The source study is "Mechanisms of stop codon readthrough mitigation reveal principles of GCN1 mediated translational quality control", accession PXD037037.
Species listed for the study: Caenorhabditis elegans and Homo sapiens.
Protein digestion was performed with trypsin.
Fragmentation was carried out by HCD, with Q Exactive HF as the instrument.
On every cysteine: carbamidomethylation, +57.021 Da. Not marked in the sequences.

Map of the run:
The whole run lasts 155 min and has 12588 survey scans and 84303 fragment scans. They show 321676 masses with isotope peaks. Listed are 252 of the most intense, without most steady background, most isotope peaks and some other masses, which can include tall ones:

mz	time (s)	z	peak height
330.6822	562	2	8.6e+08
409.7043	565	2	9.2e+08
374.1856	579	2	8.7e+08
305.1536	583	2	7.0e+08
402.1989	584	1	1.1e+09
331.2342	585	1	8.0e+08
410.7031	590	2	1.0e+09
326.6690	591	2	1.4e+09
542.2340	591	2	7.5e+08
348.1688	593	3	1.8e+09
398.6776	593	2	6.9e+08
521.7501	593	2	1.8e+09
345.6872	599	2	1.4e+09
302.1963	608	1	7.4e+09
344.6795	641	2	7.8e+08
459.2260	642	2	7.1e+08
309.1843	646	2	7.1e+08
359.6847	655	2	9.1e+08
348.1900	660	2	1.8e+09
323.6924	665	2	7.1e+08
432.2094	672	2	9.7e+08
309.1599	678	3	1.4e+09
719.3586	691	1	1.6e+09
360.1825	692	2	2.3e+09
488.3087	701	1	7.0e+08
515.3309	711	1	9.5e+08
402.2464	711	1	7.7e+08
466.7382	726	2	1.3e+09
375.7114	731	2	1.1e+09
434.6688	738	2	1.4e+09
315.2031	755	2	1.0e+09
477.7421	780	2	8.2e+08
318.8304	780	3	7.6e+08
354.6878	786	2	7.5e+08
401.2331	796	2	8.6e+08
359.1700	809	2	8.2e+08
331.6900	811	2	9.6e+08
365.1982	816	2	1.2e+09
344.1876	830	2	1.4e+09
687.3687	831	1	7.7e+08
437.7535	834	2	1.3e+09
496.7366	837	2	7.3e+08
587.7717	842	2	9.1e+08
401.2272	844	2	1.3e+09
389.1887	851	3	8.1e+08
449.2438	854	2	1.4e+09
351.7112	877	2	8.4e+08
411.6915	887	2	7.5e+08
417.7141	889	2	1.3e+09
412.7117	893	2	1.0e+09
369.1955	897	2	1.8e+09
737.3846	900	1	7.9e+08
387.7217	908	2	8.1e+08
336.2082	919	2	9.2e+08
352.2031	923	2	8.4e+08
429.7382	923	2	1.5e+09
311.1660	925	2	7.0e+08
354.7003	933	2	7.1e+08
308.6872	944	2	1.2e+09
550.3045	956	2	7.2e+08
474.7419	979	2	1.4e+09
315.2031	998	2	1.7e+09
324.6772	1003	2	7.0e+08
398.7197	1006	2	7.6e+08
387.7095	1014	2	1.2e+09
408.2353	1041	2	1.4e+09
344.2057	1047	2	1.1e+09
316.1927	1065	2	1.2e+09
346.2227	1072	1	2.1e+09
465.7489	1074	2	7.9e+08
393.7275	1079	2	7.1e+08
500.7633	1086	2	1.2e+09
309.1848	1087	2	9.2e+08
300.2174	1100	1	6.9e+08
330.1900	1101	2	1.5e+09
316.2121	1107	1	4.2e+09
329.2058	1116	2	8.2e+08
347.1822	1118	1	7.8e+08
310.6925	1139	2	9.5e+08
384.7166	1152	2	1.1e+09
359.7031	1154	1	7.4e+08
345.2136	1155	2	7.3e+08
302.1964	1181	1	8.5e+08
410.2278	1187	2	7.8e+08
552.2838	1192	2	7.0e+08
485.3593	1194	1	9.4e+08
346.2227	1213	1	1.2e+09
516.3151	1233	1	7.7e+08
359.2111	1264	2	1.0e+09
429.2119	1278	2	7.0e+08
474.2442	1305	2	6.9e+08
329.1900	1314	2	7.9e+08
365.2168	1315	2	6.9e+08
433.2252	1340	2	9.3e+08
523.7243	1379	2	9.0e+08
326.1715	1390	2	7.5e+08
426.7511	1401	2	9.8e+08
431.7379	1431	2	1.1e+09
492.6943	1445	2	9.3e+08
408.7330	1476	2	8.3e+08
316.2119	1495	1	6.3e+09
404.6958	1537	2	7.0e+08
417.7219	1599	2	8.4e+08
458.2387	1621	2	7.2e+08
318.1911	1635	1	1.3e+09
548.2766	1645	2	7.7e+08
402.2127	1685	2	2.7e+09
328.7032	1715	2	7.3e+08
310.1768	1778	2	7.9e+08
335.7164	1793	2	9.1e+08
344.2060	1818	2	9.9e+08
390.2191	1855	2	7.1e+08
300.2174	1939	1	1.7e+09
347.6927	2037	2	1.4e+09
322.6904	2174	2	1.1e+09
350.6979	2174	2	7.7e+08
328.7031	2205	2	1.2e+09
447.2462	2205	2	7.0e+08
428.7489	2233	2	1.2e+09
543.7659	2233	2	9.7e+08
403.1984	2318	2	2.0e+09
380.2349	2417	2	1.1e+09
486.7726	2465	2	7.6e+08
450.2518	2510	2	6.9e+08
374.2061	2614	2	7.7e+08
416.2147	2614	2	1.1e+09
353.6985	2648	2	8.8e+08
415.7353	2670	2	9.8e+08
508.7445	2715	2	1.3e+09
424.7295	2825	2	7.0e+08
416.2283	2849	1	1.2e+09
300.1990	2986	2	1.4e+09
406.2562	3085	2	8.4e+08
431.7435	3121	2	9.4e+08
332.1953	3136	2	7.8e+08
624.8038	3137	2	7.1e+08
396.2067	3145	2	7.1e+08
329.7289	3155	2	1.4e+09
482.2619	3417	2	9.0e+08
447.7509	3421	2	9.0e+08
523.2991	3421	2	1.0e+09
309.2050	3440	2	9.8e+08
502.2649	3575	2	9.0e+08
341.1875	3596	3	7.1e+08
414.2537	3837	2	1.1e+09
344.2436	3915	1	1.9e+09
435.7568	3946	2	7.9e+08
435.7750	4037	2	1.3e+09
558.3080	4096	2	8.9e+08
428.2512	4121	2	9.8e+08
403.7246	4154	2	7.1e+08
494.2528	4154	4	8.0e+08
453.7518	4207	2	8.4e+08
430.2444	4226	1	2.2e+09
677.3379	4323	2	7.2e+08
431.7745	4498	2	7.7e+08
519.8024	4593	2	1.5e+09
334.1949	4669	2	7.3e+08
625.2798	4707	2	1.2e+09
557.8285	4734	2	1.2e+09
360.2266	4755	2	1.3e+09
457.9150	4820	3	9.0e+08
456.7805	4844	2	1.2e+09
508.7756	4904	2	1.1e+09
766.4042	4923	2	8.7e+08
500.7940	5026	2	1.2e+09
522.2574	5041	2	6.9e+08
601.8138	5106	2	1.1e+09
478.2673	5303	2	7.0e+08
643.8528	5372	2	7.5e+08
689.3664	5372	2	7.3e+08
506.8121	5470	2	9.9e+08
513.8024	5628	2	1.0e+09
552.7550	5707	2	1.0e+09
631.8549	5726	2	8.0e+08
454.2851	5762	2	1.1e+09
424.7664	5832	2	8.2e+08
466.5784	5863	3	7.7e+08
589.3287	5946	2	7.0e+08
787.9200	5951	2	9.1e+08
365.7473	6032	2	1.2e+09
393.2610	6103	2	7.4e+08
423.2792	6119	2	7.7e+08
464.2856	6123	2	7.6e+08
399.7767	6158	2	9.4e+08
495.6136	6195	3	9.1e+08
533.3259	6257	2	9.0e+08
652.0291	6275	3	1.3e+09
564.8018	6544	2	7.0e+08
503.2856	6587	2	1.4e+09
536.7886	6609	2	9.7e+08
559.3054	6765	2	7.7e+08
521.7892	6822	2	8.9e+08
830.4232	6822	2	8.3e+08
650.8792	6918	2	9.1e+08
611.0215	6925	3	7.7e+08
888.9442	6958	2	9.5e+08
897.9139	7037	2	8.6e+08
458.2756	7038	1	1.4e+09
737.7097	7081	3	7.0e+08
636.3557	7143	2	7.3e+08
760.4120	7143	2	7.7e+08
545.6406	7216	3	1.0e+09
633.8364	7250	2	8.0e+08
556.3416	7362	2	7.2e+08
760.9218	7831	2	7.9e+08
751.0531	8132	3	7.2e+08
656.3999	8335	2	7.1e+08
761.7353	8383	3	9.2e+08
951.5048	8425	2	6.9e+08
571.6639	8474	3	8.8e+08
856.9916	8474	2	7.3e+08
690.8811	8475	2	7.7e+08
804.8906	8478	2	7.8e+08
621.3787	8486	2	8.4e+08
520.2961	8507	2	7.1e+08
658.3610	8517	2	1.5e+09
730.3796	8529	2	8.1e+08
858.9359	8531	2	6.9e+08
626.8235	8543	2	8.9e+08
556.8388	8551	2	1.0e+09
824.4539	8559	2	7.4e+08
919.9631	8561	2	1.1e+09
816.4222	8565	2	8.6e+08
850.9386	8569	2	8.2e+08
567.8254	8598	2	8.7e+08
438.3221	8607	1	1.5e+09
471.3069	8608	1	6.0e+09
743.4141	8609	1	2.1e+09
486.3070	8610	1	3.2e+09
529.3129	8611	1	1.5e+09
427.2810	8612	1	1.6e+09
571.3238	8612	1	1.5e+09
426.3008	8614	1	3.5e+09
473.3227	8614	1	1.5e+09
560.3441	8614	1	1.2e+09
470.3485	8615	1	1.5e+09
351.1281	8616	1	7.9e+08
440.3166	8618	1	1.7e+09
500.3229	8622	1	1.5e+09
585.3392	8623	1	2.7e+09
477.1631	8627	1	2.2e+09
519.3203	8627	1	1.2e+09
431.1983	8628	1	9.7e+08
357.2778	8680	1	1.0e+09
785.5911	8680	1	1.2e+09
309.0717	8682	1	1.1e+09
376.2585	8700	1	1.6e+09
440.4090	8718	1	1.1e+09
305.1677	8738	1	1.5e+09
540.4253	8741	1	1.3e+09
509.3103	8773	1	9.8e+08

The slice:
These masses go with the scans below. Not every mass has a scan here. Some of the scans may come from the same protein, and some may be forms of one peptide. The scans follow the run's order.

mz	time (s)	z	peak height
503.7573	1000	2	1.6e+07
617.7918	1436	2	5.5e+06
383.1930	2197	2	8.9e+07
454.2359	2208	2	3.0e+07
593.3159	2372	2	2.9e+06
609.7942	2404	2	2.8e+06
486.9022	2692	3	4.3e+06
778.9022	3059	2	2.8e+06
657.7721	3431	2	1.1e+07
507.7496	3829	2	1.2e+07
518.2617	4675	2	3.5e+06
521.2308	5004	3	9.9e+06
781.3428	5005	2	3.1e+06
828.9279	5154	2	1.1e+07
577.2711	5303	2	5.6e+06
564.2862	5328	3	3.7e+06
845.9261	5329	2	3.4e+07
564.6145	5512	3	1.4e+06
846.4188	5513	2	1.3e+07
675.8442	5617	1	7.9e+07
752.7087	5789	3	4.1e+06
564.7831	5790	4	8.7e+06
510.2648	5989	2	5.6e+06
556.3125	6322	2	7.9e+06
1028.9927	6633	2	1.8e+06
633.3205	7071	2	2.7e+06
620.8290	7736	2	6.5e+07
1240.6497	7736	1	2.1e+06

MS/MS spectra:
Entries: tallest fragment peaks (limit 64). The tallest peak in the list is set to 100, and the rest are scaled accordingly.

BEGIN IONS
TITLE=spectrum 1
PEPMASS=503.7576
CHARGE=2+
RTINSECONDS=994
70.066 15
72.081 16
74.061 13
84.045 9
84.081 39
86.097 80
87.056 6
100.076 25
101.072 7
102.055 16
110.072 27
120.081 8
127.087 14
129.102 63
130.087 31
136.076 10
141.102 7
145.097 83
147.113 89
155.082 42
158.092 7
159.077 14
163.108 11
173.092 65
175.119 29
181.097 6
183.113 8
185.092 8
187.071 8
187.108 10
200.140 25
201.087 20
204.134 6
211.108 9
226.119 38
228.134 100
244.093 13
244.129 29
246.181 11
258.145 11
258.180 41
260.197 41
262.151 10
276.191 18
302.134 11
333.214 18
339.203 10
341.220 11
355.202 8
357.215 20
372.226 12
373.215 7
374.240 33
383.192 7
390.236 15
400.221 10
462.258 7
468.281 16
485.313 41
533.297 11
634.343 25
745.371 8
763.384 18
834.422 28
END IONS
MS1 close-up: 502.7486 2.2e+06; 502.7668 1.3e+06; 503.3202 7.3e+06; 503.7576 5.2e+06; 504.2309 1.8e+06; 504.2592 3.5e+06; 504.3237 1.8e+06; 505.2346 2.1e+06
Possible peptides: {"ATAETAESVK": "confident"}
Source protein: Plasma membrane calcium-transporting ATPase mca-1 (mca-1, G5EFR6)
Matched peaks: y1 147.11 | a2 145.10 | b2 173.09 | y1-H2O 129.10 | b2-H2O 155.08 | K-NH3 immonium 84.08 | b3-H2O 226.12 | y1-NH3 130.09 | b3 244.13 | y8 834.42 | y6 634.34 | y7 763.38 | y3 333.21 | E immonium 102.06 | V immonium 72.08 | T immonium 74.06 | y2 246.18 | int(TAE) 302.13 | y5 533.30 | y5-H2O²⁺ 258.15 | E-H2O immonium 84.05 | y7-H2O 745.37 | y4 462.26

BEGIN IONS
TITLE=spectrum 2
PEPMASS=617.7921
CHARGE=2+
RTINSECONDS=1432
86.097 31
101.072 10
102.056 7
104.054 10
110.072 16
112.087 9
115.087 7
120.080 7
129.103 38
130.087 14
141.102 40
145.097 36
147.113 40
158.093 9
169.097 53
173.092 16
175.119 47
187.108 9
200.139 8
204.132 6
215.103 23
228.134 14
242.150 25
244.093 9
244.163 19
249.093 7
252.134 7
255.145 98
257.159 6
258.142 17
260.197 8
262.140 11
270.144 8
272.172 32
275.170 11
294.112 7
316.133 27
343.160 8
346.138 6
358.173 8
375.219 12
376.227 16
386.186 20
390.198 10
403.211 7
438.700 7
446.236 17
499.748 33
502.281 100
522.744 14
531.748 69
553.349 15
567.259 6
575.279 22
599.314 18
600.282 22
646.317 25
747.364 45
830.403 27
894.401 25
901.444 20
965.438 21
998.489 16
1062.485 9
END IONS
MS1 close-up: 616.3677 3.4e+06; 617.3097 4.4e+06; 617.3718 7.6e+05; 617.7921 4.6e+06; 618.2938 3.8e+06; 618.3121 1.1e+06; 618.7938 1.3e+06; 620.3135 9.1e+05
Possible peptides: {"TAPAM[Oxidation]TAEAAER": "confident"}
Source protein: Plasma membrane calcium-transporting ATPase mca-1 (mca-1, G5EFR6)
Matched peaks: y10²⁺ 531.75 | y1 175.12 | y7 747.36 | a2 145.10 | y10-CH4SO²⁺ 499.75 | y8-CH4SO 830.40 | int(PAM[Oxidation]) 316.13 | a3 242.15 | y6 646.32 | y8 894.40 | y5 575.28 | y9 965.44 | y9-CH4SO 901.44 | y4 446.24 | b2 173.09 | y10-CH4SO 998.49 | y10-H2O²⁺ 522.74 | M immonium 104.05 | y10 1062.49 | y1-NH3 158.09 | R-NH3 immonium 112.09 | b3 270.14 | int(AEAA) 343.16 | y3-NH3 358.17 | b3-H2O 252.13 | y8-H2O²⁺ 438.70 | E immonium 102.06

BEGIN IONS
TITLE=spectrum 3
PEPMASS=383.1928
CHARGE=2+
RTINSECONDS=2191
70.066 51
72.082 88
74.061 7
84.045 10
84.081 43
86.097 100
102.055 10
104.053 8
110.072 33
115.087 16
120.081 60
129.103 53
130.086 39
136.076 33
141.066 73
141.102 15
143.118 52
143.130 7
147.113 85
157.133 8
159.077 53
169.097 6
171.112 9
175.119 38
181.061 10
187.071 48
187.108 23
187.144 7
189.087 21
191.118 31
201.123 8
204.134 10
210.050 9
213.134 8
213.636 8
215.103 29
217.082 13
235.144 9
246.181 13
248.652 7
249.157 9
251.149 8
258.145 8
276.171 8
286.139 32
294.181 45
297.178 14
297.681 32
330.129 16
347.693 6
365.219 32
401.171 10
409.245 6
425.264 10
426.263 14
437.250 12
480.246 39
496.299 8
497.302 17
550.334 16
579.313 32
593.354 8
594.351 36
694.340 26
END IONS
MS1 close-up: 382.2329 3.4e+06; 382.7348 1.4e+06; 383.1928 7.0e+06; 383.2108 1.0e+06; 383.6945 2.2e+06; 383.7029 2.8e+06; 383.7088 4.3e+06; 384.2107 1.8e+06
Possible peptides: {"ADVDAFK": "confident"}
Source protein: Translationally-controlled tumor protein homolog (tct-1, Q93573)
Matched peaks: V immonium 72.08 | y1 147.11 | F immonium 120.08 | a2 159.08 | y1-H2O 129.10 | b2 187.07 | y2 294.18 | K-NH3 immonium 84.08 | y1-NH3 130.09 | y4 480.25 | y3 365.22 | y5 579.31 | b3 286.14 | y6 694.34 | int(DVD) 330.13 | b4 401.17 | y2-H2O 276.17 | a3 258.15

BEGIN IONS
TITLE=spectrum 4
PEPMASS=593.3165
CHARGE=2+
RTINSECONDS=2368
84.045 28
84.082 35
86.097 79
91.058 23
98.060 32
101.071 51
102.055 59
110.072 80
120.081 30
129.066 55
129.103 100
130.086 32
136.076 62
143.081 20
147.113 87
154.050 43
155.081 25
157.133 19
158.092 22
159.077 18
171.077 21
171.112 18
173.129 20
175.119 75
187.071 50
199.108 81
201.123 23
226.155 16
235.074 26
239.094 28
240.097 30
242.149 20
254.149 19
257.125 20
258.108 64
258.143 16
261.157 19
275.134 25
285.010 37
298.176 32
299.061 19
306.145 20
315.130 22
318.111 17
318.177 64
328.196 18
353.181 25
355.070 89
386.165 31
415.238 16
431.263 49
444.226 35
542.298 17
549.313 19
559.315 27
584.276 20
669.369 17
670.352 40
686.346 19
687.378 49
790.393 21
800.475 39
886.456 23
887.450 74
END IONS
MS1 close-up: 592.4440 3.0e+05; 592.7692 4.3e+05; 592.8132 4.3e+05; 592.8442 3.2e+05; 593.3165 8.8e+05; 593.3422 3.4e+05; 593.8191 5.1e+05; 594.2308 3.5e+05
Possible peptides: {"AGEQIQQLGNK": "confident"}
Source protein: Plasma membrane calcium-transporting ATPase mca-1 (mca-1, G5EFR6)
Matched peaks: y1-H2O 129.10 | y1 147.11 | L/I immonium 86.10 | b3 258.11 | y3 318.18 | E immonium 102.06 | b2 129.07 | a2 101.07 | y6 687.38 | y4 431.26 | y6-NH3 670.35 | y7 800.48 | K-NH3 immonium 84.08 | y1-NH3 130.09 | b4 386.17 | b3-H2O 240.10 | E-H2O immonium 84.05 | y5 559.32 | int(GEQ) 315.13 | y2 261.16 | y5-NH3 542.30

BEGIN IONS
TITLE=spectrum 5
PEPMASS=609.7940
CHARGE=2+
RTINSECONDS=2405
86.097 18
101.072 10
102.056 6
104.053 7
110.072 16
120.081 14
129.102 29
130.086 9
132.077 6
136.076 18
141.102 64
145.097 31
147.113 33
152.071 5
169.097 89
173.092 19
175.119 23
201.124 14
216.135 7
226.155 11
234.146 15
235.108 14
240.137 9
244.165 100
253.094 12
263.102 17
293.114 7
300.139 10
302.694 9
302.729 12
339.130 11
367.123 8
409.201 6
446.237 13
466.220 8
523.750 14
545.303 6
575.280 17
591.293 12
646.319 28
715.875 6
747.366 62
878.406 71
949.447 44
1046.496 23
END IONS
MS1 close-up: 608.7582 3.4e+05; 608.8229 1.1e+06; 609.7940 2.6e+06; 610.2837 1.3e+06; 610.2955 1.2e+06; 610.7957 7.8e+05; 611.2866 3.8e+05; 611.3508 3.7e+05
Relative to scan 2, the neutral mass is about 16.00 Da lighter. Shared peaks include that scan's b2, y1, y4, y5, y6 and y7. Moved by the same mass, divided by the ion's charge: that scan's y8 to 878.41, y9 to 949.45, y10 to 1046.50, y10²⁺ to 523.75.
Possible peptides: {"TAPAMTAEAAER": "confident"}
Source protein: Plasma membrane calcium-transporting ATPase mca-1 (mca-1, G5EFR6)
Matched peaks: y8 878.41 | y7 747.37 | y9 949.45 | a2 145.10 | y6 646.32 | y1 175.12 | y10 1046.50 | b2 173.09 | y5 575.28 | y10²⁺ 523.75 | y4 446.24 | int(PAM) 300.14 | int(APA) 240.14 | y9-H2O²⁺ 466.22 | M immonium 104.05 | E immonium 102.06

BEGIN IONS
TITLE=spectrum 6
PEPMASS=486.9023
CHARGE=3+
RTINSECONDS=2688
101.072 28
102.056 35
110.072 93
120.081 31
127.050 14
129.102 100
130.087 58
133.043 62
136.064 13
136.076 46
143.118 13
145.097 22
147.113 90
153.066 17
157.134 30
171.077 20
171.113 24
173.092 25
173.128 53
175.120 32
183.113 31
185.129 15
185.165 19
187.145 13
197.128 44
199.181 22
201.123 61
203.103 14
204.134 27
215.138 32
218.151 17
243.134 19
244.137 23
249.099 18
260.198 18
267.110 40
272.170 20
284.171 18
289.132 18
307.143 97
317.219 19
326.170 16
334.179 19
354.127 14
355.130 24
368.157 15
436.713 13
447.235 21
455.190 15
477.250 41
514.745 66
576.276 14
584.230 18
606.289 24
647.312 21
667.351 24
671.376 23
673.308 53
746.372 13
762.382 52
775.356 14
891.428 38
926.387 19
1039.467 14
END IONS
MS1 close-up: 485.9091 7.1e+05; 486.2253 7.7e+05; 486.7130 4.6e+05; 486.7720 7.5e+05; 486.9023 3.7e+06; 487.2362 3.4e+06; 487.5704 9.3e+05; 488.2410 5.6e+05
Possible peptides: {"LSTEHEGVEGLCK": "confident"}
Source protein: Plasma membrane calcium-transporting ATPase mca-1 (mca-1, G5EFR6)
Matched peaks: y1-H2O 129.10 | y2 307.14 | H immonium 110.07 | y1 147.11 | y9²⁺ 514.75 | C(cam) immonium 133.04 | b2 201.12 | y1-NH3 130.09 | a2 173.13 | y12²⁺ 673.31 | y7 762.38 | y4 477.25 | y8 891.43 | E immonium 102.06 | b2-H2O 183.11 | y5 606.29 | y2-H2O 289.13 | int(STEH) 455.19 | int(TEH) 368.16 | b10 1039.47

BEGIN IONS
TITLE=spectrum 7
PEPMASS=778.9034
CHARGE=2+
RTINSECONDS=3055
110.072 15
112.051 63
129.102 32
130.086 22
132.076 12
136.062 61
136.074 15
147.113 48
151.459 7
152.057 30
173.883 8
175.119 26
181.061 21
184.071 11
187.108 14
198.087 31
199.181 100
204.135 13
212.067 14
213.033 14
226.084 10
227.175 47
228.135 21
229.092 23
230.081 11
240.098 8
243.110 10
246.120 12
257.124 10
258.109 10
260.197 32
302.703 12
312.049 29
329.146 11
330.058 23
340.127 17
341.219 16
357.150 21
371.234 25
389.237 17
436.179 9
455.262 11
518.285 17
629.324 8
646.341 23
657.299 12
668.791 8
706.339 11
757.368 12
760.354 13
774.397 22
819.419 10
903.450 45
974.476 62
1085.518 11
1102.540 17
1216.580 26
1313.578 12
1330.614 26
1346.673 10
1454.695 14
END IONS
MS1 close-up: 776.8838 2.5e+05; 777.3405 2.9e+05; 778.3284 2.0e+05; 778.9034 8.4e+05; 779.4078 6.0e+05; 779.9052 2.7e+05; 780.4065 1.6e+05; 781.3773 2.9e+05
Possible peptides: {"ILNNQAEQQEELK": "confident"}
Source protein: Uncharacterized protein (C44H9.5, Q18634)
Matched peaks: a2 199.18 | y8 974.48 | y1 147.11 | b2 227.18 | y7 903.45 | y2 260.20 | y1-H2O 129.10 | y10 1216.58 | y11 1330.61 | y3-H2O 371.23 | y5 646.34 | int(NN) 229.09 | y6 774.40 | y1-NH3 130.09 | int(LN) 228.14 | int(NNQ) 357.15 | y4 518.29 | y3 389.24 | y9 1102.54 | b3 341.22 | y6-NH3 757.37 | y11-NH3²⁺ 657.30 | y9-NH3 1085.52 | int(QAE) 329.15 | b4 455.26 | int(NQ) 243.11 | int(QQ) 257.12 | int(EQ) 258.11 | int(EQ-H2O) 240.10

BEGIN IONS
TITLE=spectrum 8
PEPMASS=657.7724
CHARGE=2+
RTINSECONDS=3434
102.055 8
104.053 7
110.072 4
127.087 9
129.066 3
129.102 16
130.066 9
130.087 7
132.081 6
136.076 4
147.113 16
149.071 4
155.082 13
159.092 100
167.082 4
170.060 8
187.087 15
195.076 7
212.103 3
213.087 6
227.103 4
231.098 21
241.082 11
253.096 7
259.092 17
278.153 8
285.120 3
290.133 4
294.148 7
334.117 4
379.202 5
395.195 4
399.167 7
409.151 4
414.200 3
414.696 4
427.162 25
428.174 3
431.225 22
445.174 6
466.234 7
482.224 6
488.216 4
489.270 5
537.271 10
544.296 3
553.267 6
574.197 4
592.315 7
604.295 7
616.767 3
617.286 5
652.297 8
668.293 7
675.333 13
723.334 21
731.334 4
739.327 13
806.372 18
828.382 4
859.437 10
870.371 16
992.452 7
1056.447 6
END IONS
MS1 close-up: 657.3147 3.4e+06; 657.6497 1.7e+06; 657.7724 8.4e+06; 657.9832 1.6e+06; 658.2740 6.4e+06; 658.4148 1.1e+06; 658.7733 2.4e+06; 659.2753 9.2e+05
Possible peptides: {"EEWM[Oxidation]ADASTMK": "confident"}
Source protein: Uncharacterized protein Y92H12BR.3 (Y92H12BR.3, Q9BPN8)
Matched peaks: W immonium 159.09 | b3-H2O 427.16 | a2 231.10 | y7 723.33 | y8-CH4SO 806.37 | b2 259.09 | y1 147.11 | y1-H2O 129.10 | y8 870.37 | b2-H2O 241.08 | y5 537.27 | y2 278.15 | a1 102.06 | y6 652.30 | M immonium 104.05 | y1-NH3 130.09 | y9-CH4SO 992.45 | y4 466.23 | b3 445.17 | y9 1056.45 | y3 379.20 | b4-H2O 574.20

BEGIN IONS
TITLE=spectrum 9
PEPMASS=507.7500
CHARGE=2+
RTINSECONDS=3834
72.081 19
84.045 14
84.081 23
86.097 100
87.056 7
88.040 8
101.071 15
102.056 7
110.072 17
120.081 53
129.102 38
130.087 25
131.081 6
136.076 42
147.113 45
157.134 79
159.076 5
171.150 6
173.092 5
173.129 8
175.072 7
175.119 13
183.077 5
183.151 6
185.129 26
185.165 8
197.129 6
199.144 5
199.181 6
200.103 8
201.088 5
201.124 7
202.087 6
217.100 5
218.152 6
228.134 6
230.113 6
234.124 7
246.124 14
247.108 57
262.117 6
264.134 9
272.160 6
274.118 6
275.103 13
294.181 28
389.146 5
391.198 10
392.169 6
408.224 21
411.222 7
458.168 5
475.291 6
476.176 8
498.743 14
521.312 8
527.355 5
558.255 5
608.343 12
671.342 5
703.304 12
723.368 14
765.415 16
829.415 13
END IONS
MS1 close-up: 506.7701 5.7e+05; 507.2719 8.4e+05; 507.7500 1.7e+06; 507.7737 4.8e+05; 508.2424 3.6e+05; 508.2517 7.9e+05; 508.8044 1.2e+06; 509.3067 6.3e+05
Possible peptides: {"QYDSINFK": "confident"}
Source protein: GOLD domain-containing protein (tmed-3, O44738)
Matched peaks: L/I immonium 86.10 | F immonium 120.08 | y1 147.11 | Y immonium 136.08 | y1-H2O 129.10 | y2 294.18 | y1-NH3 130.09 | K-NH3 immonium 84.08 | y3 408.22 | a1 101.07 | y6 723.37 | Q-NH3 immonium 84.05 | prec-H2O²⁺ 498.74 | b2-NH3 275.10 | b6-H2O 703.30 | y5 608.34 | y3-NH3 391.20 | a2 264.13 | D immonium 88.04 | int(SI-CO) 173.13 | b4-H2O 476.18 | y4 521.31 | N immonium 87.06 | int(NF-CO) 234.12 | int(SI) 201.12 | int(IN) 228.13 | int(NF) 262.12 | b2-H2O 274.12 | b3-H2O 389.15

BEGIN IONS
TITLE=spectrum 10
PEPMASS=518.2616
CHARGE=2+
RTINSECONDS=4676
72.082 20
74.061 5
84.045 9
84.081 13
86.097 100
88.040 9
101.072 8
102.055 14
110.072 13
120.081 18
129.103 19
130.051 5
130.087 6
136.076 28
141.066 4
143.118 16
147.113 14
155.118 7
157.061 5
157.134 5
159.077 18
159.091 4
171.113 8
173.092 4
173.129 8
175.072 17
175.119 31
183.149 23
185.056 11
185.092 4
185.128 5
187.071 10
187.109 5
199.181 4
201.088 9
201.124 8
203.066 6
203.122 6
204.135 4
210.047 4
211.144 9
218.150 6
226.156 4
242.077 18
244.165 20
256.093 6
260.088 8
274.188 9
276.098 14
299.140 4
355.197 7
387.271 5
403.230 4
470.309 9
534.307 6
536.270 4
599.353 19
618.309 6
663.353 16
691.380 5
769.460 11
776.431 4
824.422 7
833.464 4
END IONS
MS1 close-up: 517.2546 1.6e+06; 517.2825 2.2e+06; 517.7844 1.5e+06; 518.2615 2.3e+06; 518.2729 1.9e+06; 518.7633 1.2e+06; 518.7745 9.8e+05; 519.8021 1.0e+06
Possible peptides: {"DSGLEM[Oxidation]IVR": "confident"}
Source protein: Uncharacterized protein Y92H12BR.3 (Y92H12BR.3, Q9BPN8)
Matched peaks: L/I immonium 86.10 | y1 175.12 | V immonium 72.08 | y5-CH4SO 599.35 | b3-H2O 242.08 | a2 175.07 | y5 663.35 | E immonium 102.06 | b2-H2O 185.06 | y7-CH4SO 769.46 | E-H2O immonium 84.05 | a1 88.04 | y4-CH4SO 470.31 | y2 274.19 | b3 260.09 | b2 203.07 | y4 534.31 | y3 387.27 | y6 776.43 | y7 833.46

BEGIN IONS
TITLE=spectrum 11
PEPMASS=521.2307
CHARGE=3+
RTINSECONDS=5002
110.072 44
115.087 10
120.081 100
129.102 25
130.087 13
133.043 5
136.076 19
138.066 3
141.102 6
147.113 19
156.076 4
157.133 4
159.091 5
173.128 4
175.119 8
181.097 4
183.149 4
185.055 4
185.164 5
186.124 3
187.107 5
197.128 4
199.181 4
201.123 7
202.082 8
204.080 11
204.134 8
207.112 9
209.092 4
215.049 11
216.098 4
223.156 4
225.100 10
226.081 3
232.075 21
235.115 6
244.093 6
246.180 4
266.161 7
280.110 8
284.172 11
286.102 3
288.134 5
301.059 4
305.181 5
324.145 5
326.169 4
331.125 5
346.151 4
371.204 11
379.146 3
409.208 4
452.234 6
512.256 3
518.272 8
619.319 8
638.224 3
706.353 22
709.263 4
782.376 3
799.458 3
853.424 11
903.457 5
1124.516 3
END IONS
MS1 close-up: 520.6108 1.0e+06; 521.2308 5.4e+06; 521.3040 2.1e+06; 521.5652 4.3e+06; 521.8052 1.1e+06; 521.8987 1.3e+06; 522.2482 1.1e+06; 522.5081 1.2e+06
Possible peptides: {"ACFSNEFSTFSHK": "confident"}
Source protein: GOLD domain-containing protein (tmed-3, O44738)
Matched peaks: F immonium 120.08 | H immonium 110.07 | y1-H2O 129.10 | y6 706.35 | b2 232.08 | y1 147.11 | y1-NH3 130.09 | y2 284.17 | y3 371.20 | y7 853.42 | a2 204.08 | int(SH) 225.10 | y5 619.32 | y4 518.27 | int(SN) 202.08 | y2-H2O 266.16 | int(NE) 244.09 | C(cam) immonium 133.04 | int(SNE) 331.13 | b6 709.26 | int(NE-CO) 216.10 | int(NE-H2O) 226.08 | b3 379.15

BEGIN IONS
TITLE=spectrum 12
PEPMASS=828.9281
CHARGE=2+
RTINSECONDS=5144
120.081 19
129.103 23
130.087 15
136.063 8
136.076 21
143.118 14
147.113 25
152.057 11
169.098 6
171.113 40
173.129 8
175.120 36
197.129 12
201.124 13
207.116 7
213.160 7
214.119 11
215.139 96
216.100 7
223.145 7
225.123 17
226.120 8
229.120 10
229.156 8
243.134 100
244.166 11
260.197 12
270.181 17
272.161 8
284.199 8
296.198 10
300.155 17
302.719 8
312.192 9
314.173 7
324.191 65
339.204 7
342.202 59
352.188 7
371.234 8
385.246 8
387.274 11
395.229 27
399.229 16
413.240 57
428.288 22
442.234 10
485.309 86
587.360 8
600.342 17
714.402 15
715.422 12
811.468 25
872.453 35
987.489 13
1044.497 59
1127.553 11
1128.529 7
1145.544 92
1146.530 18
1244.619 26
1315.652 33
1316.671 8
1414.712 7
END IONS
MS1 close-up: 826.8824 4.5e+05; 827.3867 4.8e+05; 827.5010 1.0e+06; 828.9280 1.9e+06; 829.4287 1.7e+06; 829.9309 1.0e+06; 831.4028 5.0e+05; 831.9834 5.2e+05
Possible peptides: {"EIVAVTGDGTNDGPALK": "confident"}
Source protein: Plasma membrane calcium-transporting ATPase mca-1 (mca-1, G5EFR6)
Matched peaks: b2 243.13 | a2 215.14 | y12 1145.54 | y5 485.31 | b3-H2O 324.19 | b3 342.20 | y11 1044.50 | b4 413.24 | int(VA) 171.11 | y9 872.45 | y14 1315.65 | b4-H2O 395.23 | y13 1244.62 | y1 147.11 | y1-H2O 129.10 | y4 428.29 | y6 600.34 | b2-H2O 225.12 | int(VAV) 270.18 | y1-NH3 130.09 | int(VA-CO) 143.12 | int(VT) 201.12 | y2 260.20 | int(GPA) 226.12 | int(VT-CO) 173.13 | a4 385.25 | int(AVT) 272.16 | int(IVA) 284.20 | y12-NH3 1128.53 | int(IV) 213.16 | int(GPAL) 339.20 | y15 1414.71 | int(TN) 216.10 | int(PA) 169.10

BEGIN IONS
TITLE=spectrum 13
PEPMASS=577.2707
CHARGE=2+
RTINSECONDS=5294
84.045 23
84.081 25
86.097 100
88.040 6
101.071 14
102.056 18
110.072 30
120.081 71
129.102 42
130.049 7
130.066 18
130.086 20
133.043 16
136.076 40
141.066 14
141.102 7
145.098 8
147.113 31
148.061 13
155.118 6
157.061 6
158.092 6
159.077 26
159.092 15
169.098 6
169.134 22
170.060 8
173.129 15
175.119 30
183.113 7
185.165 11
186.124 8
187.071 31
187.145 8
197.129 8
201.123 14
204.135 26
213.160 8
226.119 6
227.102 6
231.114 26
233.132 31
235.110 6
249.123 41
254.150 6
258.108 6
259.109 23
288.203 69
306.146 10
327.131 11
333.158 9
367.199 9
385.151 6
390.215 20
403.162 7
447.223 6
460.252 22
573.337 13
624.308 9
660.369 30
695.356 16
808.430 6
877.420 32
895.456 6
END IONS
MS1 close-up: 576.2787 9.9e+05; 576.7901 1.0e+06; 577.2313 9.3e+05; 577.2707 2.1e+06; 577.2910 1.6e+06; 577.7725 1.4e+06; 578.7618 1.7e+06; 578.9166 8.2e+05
Possible peptides: {"EFGCSLGDLR": "confident"}
Source protein: Plasma membrane calcium-transporting ATPase mca-1 (mca-1, G5EFR6)
Matched peaks: L/I immonium 86.10 | F immonium 120.08 | y2 288.20 | a2 249.12 | y8 877.42 | y1 175.12 | y6 660.37 | b2-H2O 259.11 | E-H2O immonium 84.05 | y4 460.25 | a1 102.06 | C(cam) immonium 133.04 | y5 573.34 | a3 306.15 | y1-NH3 158.09 | D immonium 88.04

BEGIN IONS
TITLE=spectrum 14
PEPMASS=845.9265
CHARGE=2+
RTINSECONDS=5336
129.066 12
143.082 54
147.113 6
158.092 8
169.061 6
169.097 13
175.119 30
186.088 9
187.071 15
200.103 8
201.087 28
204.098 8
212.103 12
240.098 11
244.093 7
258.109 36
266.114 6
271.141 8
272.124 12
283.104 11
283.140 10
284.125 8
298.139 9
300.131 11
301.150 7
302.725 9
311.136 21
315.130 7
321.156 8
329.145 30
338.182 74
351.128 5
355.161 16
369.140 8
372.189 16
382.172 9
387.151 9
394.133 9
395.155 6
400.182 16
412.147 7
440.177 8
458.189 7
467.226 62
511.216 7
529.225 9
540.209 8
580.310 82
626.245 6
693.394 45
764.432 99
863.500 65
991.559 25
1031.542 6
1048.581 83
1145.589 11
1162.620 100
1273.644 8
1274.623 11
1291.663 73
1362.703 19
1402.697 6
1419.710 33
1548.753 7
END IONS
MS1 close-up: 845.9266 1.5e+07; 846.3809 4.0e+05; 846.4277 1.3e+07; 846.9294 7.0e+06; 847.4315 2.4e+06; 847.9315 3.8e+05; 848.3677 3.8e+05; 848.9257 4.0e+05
Possible peptides: {"AAEGAENGQVAIIEYR": "confident"}
Source protein: Translationally-controlled tumor protein homolog (tct-1, Q93573)
Matched peaks: y10 1162.62 | y6 764.43 | y9 1048.58 | y4 580.31 | y2 338.18 | y11 1291.66 | y7 863.50 | y3 467.23 | b2 143.08 | y5 693.39 | int(AEG) 258.11 | y13 1419.71 | y1 175.12 | b4 329.15 | int(AE) 201.09 | y8 991.56 | b4-H2O 311.14 | y12 1362.70 | b5 400.18 | a5 372.19 | int(EG) 187.07 | b3 272.12 | int(GA) 129.07 | int(NGQ) 300.13 | y10-NH3 1145.59 | int(AEG-H2O) 240.10 | int(EGAE) 387.15 | b6 529.23 | b5-H2O 382.17 | int(GQ) 186.09 | y2-NH3 321.16 | y1-NH3 158.09 | y11-H2O 1273.64 | a4 301.15 | b6-H2O 511.22 | int(EN) 244.09 | int(AEN) 315.13 | y14 1548.75 | y13-NH3 1402.70 | b7-NH3 626.25 | y9-NH3 1031.54 | int(EG-H2O) 169.06

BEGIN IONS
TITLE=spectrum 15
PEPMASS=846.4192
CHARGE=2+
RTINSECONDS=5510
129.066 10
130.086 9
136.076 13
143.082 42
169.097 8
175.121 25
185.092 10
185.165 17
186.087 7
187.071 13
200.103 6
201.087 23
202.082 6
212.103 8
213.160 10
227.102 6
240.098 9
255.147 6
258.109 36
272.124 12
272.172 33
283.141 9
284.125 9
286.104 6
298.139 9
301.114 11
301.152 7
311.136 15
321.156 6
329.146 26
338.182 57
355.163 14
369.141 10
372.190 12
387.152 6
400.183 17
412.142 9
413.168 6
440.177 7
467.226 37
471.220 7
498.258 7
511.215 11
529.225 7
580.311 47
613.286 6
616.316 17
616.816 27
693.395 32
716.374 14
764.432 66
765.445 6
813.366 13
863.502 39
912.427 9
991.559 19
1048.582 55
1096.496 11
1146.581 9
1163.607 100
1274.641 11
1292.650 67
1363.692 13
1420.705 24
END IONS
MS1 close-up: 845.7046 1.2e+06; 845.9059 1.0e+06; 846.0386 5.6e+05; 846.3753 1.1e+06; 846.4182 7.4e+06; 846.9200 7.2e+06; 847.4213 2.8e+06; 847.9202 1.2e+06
Relative to scan 14, this peptide measures about 0.99 Da heavier. Recurring here: scan 14's y2, y3, y4, y5, y6, y7, y8 and y9. Moved by the same mass: scan 14's y10 to 1163.61, y11 to 1292.65, y12 to 1363.69, y13 to 1420.71.
Possible peptides: {"AAEGAEN[Deamidated]GQVAIIEYR": "confident"}
Source protein: Translationally-controlled tumor protein homolog (tct-1, Q93573)
Matched peaks: y10 1163.61 | y11 1292.65 | y6 764.43 | y2 338.18 | y9 1048.58 | y4 580.31 | b2 143.08 | y7 863.50 | y3 467.23 | int(AEG) 258.11 | y5 693.40 | b4 329.15 | y1 175.12 | y13 1420.71 | int(AE) 201.09 | y8 991.56 | b5 400.18 | b4-H2O 311.14 | y12 1363.69 | Y immonium 136.08 | int(EG) 187.07 | a5 372.19 | b3 272.12 | b6-H2O 511.22 | int(N[Deamidated]GQ) 301.11 | y11-H2O 1274.64 | int(GA) 129.07 | int(AEG-H2O) 240.10 | y10-NH3 1146.58 | a4 301.15 | b6 529.23 | int(GQ) 186.09 | y2-NH3 321.16 | int(EGAE) 387.15

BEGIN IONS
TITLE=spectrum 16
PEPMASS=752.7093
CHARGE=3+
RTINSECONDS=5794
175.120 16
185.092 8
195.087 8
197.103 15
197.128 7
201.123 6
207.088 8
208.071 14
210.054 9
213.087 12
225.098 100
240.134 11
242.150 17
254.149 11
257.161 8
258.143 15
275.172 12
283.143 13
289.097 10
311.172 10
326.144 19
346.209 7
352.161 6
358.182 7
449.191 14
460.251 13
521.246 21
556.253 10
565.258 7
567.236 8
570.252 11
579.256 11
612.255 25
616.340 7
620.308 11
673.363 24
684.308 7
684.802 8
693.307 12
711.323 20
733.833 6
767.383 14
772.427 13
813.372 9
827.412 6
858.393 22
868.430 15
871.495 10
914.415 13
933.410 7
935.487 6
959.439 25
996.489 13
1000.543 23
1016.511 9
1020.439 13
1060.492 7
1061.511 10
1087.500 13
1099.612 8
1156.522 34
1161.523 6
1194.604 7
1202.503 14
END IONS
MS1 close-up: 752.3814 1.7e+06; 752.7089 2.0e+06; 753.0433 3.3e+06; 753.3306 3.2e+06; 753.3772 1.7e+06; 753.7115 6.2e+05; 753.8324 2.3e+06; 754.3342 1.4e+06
Possible peptides: {"SHTGFFVEDHVEVVGGVNAQK": "confident"}
Source protein: Uncharacterized protein Y92H12BR.3 (Y92H12BR.3, Q9BPN8)
Matched peaks: b2 225.10 | y7 673.36 | y10 1000.54 | b3 326.14 | y2-NH3 258.14 | a2 197.10 | b9 1020.44 | y8 772.43 | y4 460.25 | b12²⁺ 693.31 | y2 275.17 | b10²⁺ 579.26 | b10-H2O²⁺ 570.25 | y9 871.50 | y19²⁺ 1016.51 | y2-H2O 257.16 | y11 1099.61 | b2-H2O 207.09 | y3 346.21 | y6 616.34 | b12-H2O²⁺ 684.31 | int(DHV) 352.16 | b13-H2O²⁺ 733.83

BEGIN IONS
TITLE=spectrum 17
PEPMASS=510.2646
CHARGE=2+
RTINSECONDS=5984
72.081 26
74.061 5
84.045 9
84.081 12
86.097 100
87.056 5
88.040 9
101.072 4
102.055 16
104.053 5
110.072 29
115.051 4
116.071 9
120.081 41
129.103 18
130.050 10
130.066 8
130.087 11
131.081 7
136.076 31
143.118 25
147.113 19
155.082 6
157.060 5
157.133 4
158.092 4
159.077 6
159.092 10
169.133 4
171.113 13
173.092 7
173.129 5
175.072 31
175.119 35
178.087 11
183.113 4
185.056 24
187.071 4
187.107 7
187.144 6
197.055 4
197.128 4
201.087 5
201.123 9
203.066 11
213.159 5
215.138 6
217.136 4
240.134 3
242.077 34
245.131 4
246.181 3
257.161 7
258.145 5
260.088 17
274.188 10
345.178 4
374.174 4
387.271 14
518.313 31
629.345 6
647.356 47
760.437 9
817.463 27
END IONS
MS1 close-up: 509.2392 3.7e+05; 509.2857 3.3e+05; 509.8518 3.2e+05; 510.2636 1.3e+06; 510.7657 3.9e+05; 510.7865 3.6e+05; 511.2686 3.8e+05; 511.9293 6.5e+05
Compared with scan 10, this peptide measures about 15.99 Da lighter. The peaks in common include that scan's b2, b3, y1, y2 and y3. Moved by the same mass: scan 10's y4 to 518.31, y5 to 647.36, y6 to 760.44, y7 to 817.46.
Possible peptides: {"DSGLEMIVR": "confident"}
Source protein: Uncharacterized protein Y92H12BR.3 (Y92H12BR.3, Q9BPN8)
Matched peaks: L/I immonium 86.10 | y5 647.36 | y1 175.12 | b3-H2O 242.08 | y4 518.31 | a2 175.07 | y7 817.46 | V immonium 72.08 | int(GL-CO) 143.12 | b2-H2O 185.06 | b3 260.09 | E immonium 102.06 | y3 387.27 | int(GL) 171.11 | b2 203.07 | y2 274.19 | y6 760.44 | a1 88.04 | E-H2O immonium 84.05 | y2-NH3 257.16 | y5-H2O 629.35 | M immonium 104.05 | int(IV) 213.16 | int(SGL) 258.15 | y1-NH3 158.09 | int(LEM) 374.17 | int(MI) 245.13 | int(MI-CO) 217.14 | int(SGL-H2O) 240.13

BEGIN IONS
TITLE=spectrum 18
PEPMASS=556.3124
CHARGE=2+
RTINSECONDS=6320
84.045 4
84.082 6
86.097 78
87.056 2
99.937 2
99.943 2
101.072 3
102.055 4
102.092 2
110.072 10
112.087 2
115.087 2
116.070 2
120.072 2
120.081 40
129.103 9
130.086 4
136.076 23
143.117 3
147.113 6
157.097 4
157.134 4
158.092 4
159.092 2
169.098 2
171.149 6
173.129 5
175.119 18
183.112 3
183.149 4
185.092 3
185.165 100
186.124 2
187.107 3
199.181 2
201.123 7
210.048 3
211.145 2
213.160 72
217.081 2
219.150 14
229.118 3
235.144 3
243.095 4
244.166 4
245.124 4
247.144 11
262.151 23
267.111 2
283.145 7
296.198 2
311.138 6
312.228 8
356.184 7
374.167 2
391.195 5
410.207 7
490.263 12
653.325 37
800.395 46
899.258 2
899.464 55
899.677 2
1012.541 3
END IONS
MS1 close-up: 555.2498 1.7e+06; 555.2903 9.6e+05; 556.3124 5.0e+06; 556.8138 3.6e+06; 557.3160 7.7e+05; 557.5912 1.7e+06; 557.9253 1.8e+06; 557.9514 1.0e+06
Possible peptides: {"VIVFYVESR": "confident"}
Source protein: Uncharacterized protein Y92H12BR.3 (Y92H12BR.3, Q9BPN8)
Matched peaks: a2 185.17 | L/I immonium 86.10 | b2 213.16 | y7 899.46 | y6 800.40 | F immonium 120.08 | y5 653.33 | Y immonium 136.08 | y2 262.15 | y1 175.12 | int(VF-CO) 219.15 | y4 490.26 | int(VF) 247.14 | b3 312.23 | int(FY-CO) 283.15 | int(VFY) 410.21 | int(VE-CO) 201.12 | int(FY) 311.14 | y3 391.20 | y1-NH3 158.09 | E-H2O immonium 84.05 | y2-NH3 245.12 | E immonium 102.06 | y8 1012.54 | int(VE) 229.12 | R-NH3 immonium 112.09 | y3-NH3 374.17 | int(ES) 217.08

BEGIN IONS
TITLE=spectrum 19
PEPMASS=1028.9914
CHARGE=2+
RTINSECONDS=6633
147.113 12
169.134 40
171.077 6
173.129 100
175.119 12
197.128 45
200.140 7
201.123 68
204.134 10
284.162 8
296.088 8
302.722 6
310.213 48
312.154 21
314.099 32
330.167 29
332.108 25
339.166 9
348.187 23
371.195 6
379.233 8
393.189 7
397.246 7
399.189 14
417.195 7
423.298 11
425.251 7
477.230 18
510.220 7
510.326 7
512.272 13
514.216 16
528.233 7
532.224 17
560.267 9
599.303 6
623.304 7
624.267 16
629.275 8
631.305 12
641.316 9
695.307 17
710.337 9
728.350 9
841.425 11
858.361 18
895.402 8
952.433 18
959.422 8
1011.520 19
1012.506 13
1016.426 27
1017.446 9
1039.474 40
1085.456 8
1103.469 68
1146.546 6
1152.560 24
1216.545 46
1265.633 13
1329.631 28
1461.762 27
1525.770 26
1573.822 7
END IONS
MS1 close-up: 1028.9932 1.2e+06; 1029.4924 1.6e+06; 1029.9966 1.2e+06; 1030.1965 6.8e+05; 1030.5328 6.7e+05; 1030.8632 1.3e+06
Possible peptides: {"SIESDPVLLSGTYAM[Oxidation]EGSGK": "confident"}
Source protein: Plasma membrane calcium-transporting ATPase mca-1 (mca-1, G5EFR6)
Matched peaks: a2 173.13 | b2 201.12 | y11 1103.47 | int(PVL) 310.21 | y12 1216.55 | int(PV) 197.13 | y11-CH4SO 1039.47 | int(PV-CO) 169.13 | int(ESD-H2O) 314.10 | b3 330.17 | y13 1329.63 | y10 1016.43 | y15-CH4SO 1461.76 | y15 1525.77 | int(ESD) 332.11 | y12-CH4SO 1152.56 | y4 348.19 | b3-H2O 312.15 | y8 858.36 | y5 477.23 | y10-CH4SO 952.43 | b5 532.22 | y7 695.31 | y6 624.27 | b5-H2O 514.22 | b4-H2O 399.19 | y13-CH4SO 1265.63 | y7-CH4SO 631.31 | y1 147.11 | b8 841.43 | int(PVLL) 423.30 | y2 204.13 | y6-CH4SO 560.27 | b7-H2O 710.34 | b7 728.35 | b6 629.28 | y11-H2O 1085.46 | y9 959.42 | int(PVLLS) 510.33 | b4 417.20

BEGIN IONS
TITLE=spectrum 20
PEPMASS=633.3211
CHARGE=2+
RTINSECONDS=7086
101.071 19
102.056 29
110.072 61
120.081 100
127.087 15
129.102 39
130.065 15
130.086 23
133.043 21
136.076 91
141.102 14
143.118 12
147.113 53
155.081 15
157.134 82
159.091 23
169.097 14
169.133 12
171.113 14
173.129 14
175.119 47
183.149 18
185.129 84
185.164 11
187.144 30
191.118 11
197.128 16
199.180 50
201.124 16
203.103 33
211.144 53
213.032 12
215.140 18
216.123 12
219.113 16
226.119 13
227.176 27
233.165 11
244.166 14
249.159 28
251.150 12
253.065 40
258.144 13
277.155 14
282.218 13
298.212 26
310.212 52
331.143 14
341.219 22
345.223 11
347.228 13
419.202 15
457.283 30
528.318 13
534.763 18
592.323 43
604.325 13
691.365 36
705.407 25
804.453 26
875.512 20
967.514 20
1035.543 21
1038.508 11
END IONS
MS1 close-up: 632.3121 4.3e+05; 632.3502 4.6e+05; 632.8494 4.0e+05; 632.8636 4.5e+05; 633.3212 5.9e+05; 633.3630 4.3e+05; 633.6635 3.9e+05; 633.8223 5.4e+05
Possible peptides: {"TECGLLGFVNR": "confident"}
Source protein: Plasma membrane calcium-transporting ATPase mca-1 (mca-1, G5EFR6)
Matched peaks: F immonium 120.08 | y1 175.12 | y5 592.32 | a2 203.10 | E immonium 102.06 | y6 705.41 | C(cam) immonium 133.04 | y9 1035.54 | y8 875.51

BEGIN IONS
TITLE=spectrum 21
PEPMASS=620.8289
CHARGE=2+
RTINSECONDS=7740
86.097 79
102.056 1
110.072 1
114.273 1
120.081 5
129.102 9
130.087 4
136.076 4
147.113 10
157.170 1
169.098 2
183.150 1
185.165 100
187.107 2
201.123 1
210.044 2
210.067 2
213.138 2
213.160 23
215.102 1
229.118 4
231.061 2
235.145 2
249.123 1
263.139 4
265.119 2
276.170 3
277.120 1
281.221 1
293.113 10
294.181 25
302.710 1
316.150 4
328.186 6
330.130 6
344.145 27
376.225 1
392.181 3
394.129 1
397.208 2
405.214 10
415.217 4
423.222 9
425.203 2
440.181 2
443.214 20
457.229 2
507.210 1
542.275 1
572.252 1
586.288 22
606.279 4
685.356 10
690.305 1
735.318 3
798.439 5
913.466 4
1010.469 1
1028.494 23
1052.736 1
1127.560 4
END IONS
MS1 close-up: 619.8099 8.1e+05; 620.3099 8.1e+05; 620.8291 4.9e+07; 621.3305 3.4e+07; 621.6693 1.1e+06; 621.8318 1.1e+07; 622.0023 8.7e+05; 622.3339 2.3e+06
Possible peptides: {"LVDDLVYEFK": "confident"}
Source protein: Translationally-controlled tumor protein homolog (tct-1, Q93573)
Matched peaks: a2 185.17 | L/I immonium 86.10 | int(DDL) 344.15 | y2 294.18 | y8 1028.49 | b2 213.16 | y4 586.29 | b4 443.21 | y5 685.36 | y1 147.11 | y3-H2O 405.21 | int(YE) 293.11 | y3 423.22 | y1-H2O 129.10 | int(VDD) 330.13 | b3 328.19 | y6 798.44 | F immonium 120.08 | Y immonium 136.08 | y1-NH3 130.09 | int(VY) 263.14 | y7 913.47 | a4 415.22 | y9 1127.56 | int(DL) 229.12 | int(VYE) 392.18 | y2-H2O 276.17 | int(DD) 231.06 | int(VY-CO) 235.15 | int(YEF) 440.18 | b4-H2O 425.20 | int(YE-CO) 265.12 | int(VD-CO) 187.11 | int(VD) 215.10 | int(EF-CO) 249.12 | int(EF) 277.12 | int(LVY) 376.23 | E immonium 102.06 | int(DL-CO) 201.12

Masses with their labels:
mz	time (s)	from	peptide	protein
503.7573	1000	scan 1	ATAETAESVK	mca-1
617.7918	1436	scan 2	TAPAM[Oxidation]TAEAAER	mca-1
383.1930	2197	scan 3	ADVDAFK	tct-1
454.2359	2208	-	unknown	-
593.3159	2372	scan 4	AGEQIQQLGNK	mca-1
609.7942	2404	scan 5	TAPAMTAEAAER	mca-1
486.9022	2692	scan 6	LSTEHEGVEGLCK	mca-1
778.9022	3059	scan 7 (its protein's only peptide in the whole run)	ILNNQAEQQEELK	C44H9.5 (rests on one peptide)
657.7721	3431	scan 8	EEWM[Oxidation]ADASTMK	Y92H12BR.3
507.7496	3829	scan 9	QYDSINFK	tmed-3
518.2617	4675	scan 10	DSGLEM[Oxidation]IVR	Y92H12BR.3
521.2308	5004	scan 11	ACFSNEFSTFSHK	tmed-3
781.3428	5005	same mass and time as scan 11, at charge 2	ACFSNEFSTFSHK	tmed-3
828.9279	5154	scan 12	EIVAVTGDGTNDGPALK	mca-1
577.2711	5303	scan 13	EFGCSLGDLR	mca-1
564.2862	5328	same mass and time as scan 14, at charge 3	AAEGAENGQVAIIEYR	tct-1
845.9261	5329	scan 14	AAEGAENGQVAIIEYR	tct-1
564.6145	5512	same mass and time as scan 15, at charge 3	AAEGAEN[Deamidated]GQVAIIEYR	tct-1
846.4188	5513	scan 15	AAEGAEN[Deamidated]GQVAIIEYR	tct-1
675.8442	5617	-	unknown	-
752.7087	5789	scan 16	SHTGFFVEDHVEVVGGVNAQK	Y92H12BR.3
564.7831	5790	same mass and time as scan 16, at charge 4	SHTGFFVEDHVEVVGGVNAQK	Y92H12BR.3
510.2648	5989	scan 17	DSGLEMIVR	Y92H12BR.3
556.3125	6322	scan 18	VIVFYVESR	Y92H12BR.3
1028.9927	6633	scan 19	SIESDPVLLSGTYAM[Oxidation]EGSGK	mca-1
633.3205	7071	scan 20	TECGLLGFVNR	mca-1
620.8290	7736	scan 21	LVDDLVYEFK	tct-1
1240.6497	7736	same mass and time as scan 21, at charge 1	LVDDLVYEFK	tct-1

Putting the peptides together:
- Scans 1, 2, 4, 5, 6, 12, 13, 19 and 20: 8 peptides of Plasma membrane calcium-transporting ATPase mca-1 (mca-1, G5EFR6). These scans cover residues 39-48, 62-74, 282-301, 541-562, 815-831, 1162-1173 and 1191-1200 of its 1252 residues.
- Scans 3, 14, 15 and 21: 3 peptides of Translationally-controlled tumor protein homolog (tct-1, Q93573). These scans cover residues 22-31, 111-117 and 144-159 of its 181 residues.
- Scans 8, 10, 16, 17 and 18: 4 peptides of Uncharacterized protein Y92H12BR.3 (Y92H12BR.3, Q9BPN8). These scans cover residues 147-167, 504-521 and 572-582 of its 637 residues.
- Scans 9 and 11: 2 peptides of GOLD domain-containing protein (tmed-3, O44738). These scans cover residues 75-82 and 91-103 of its 203 residues.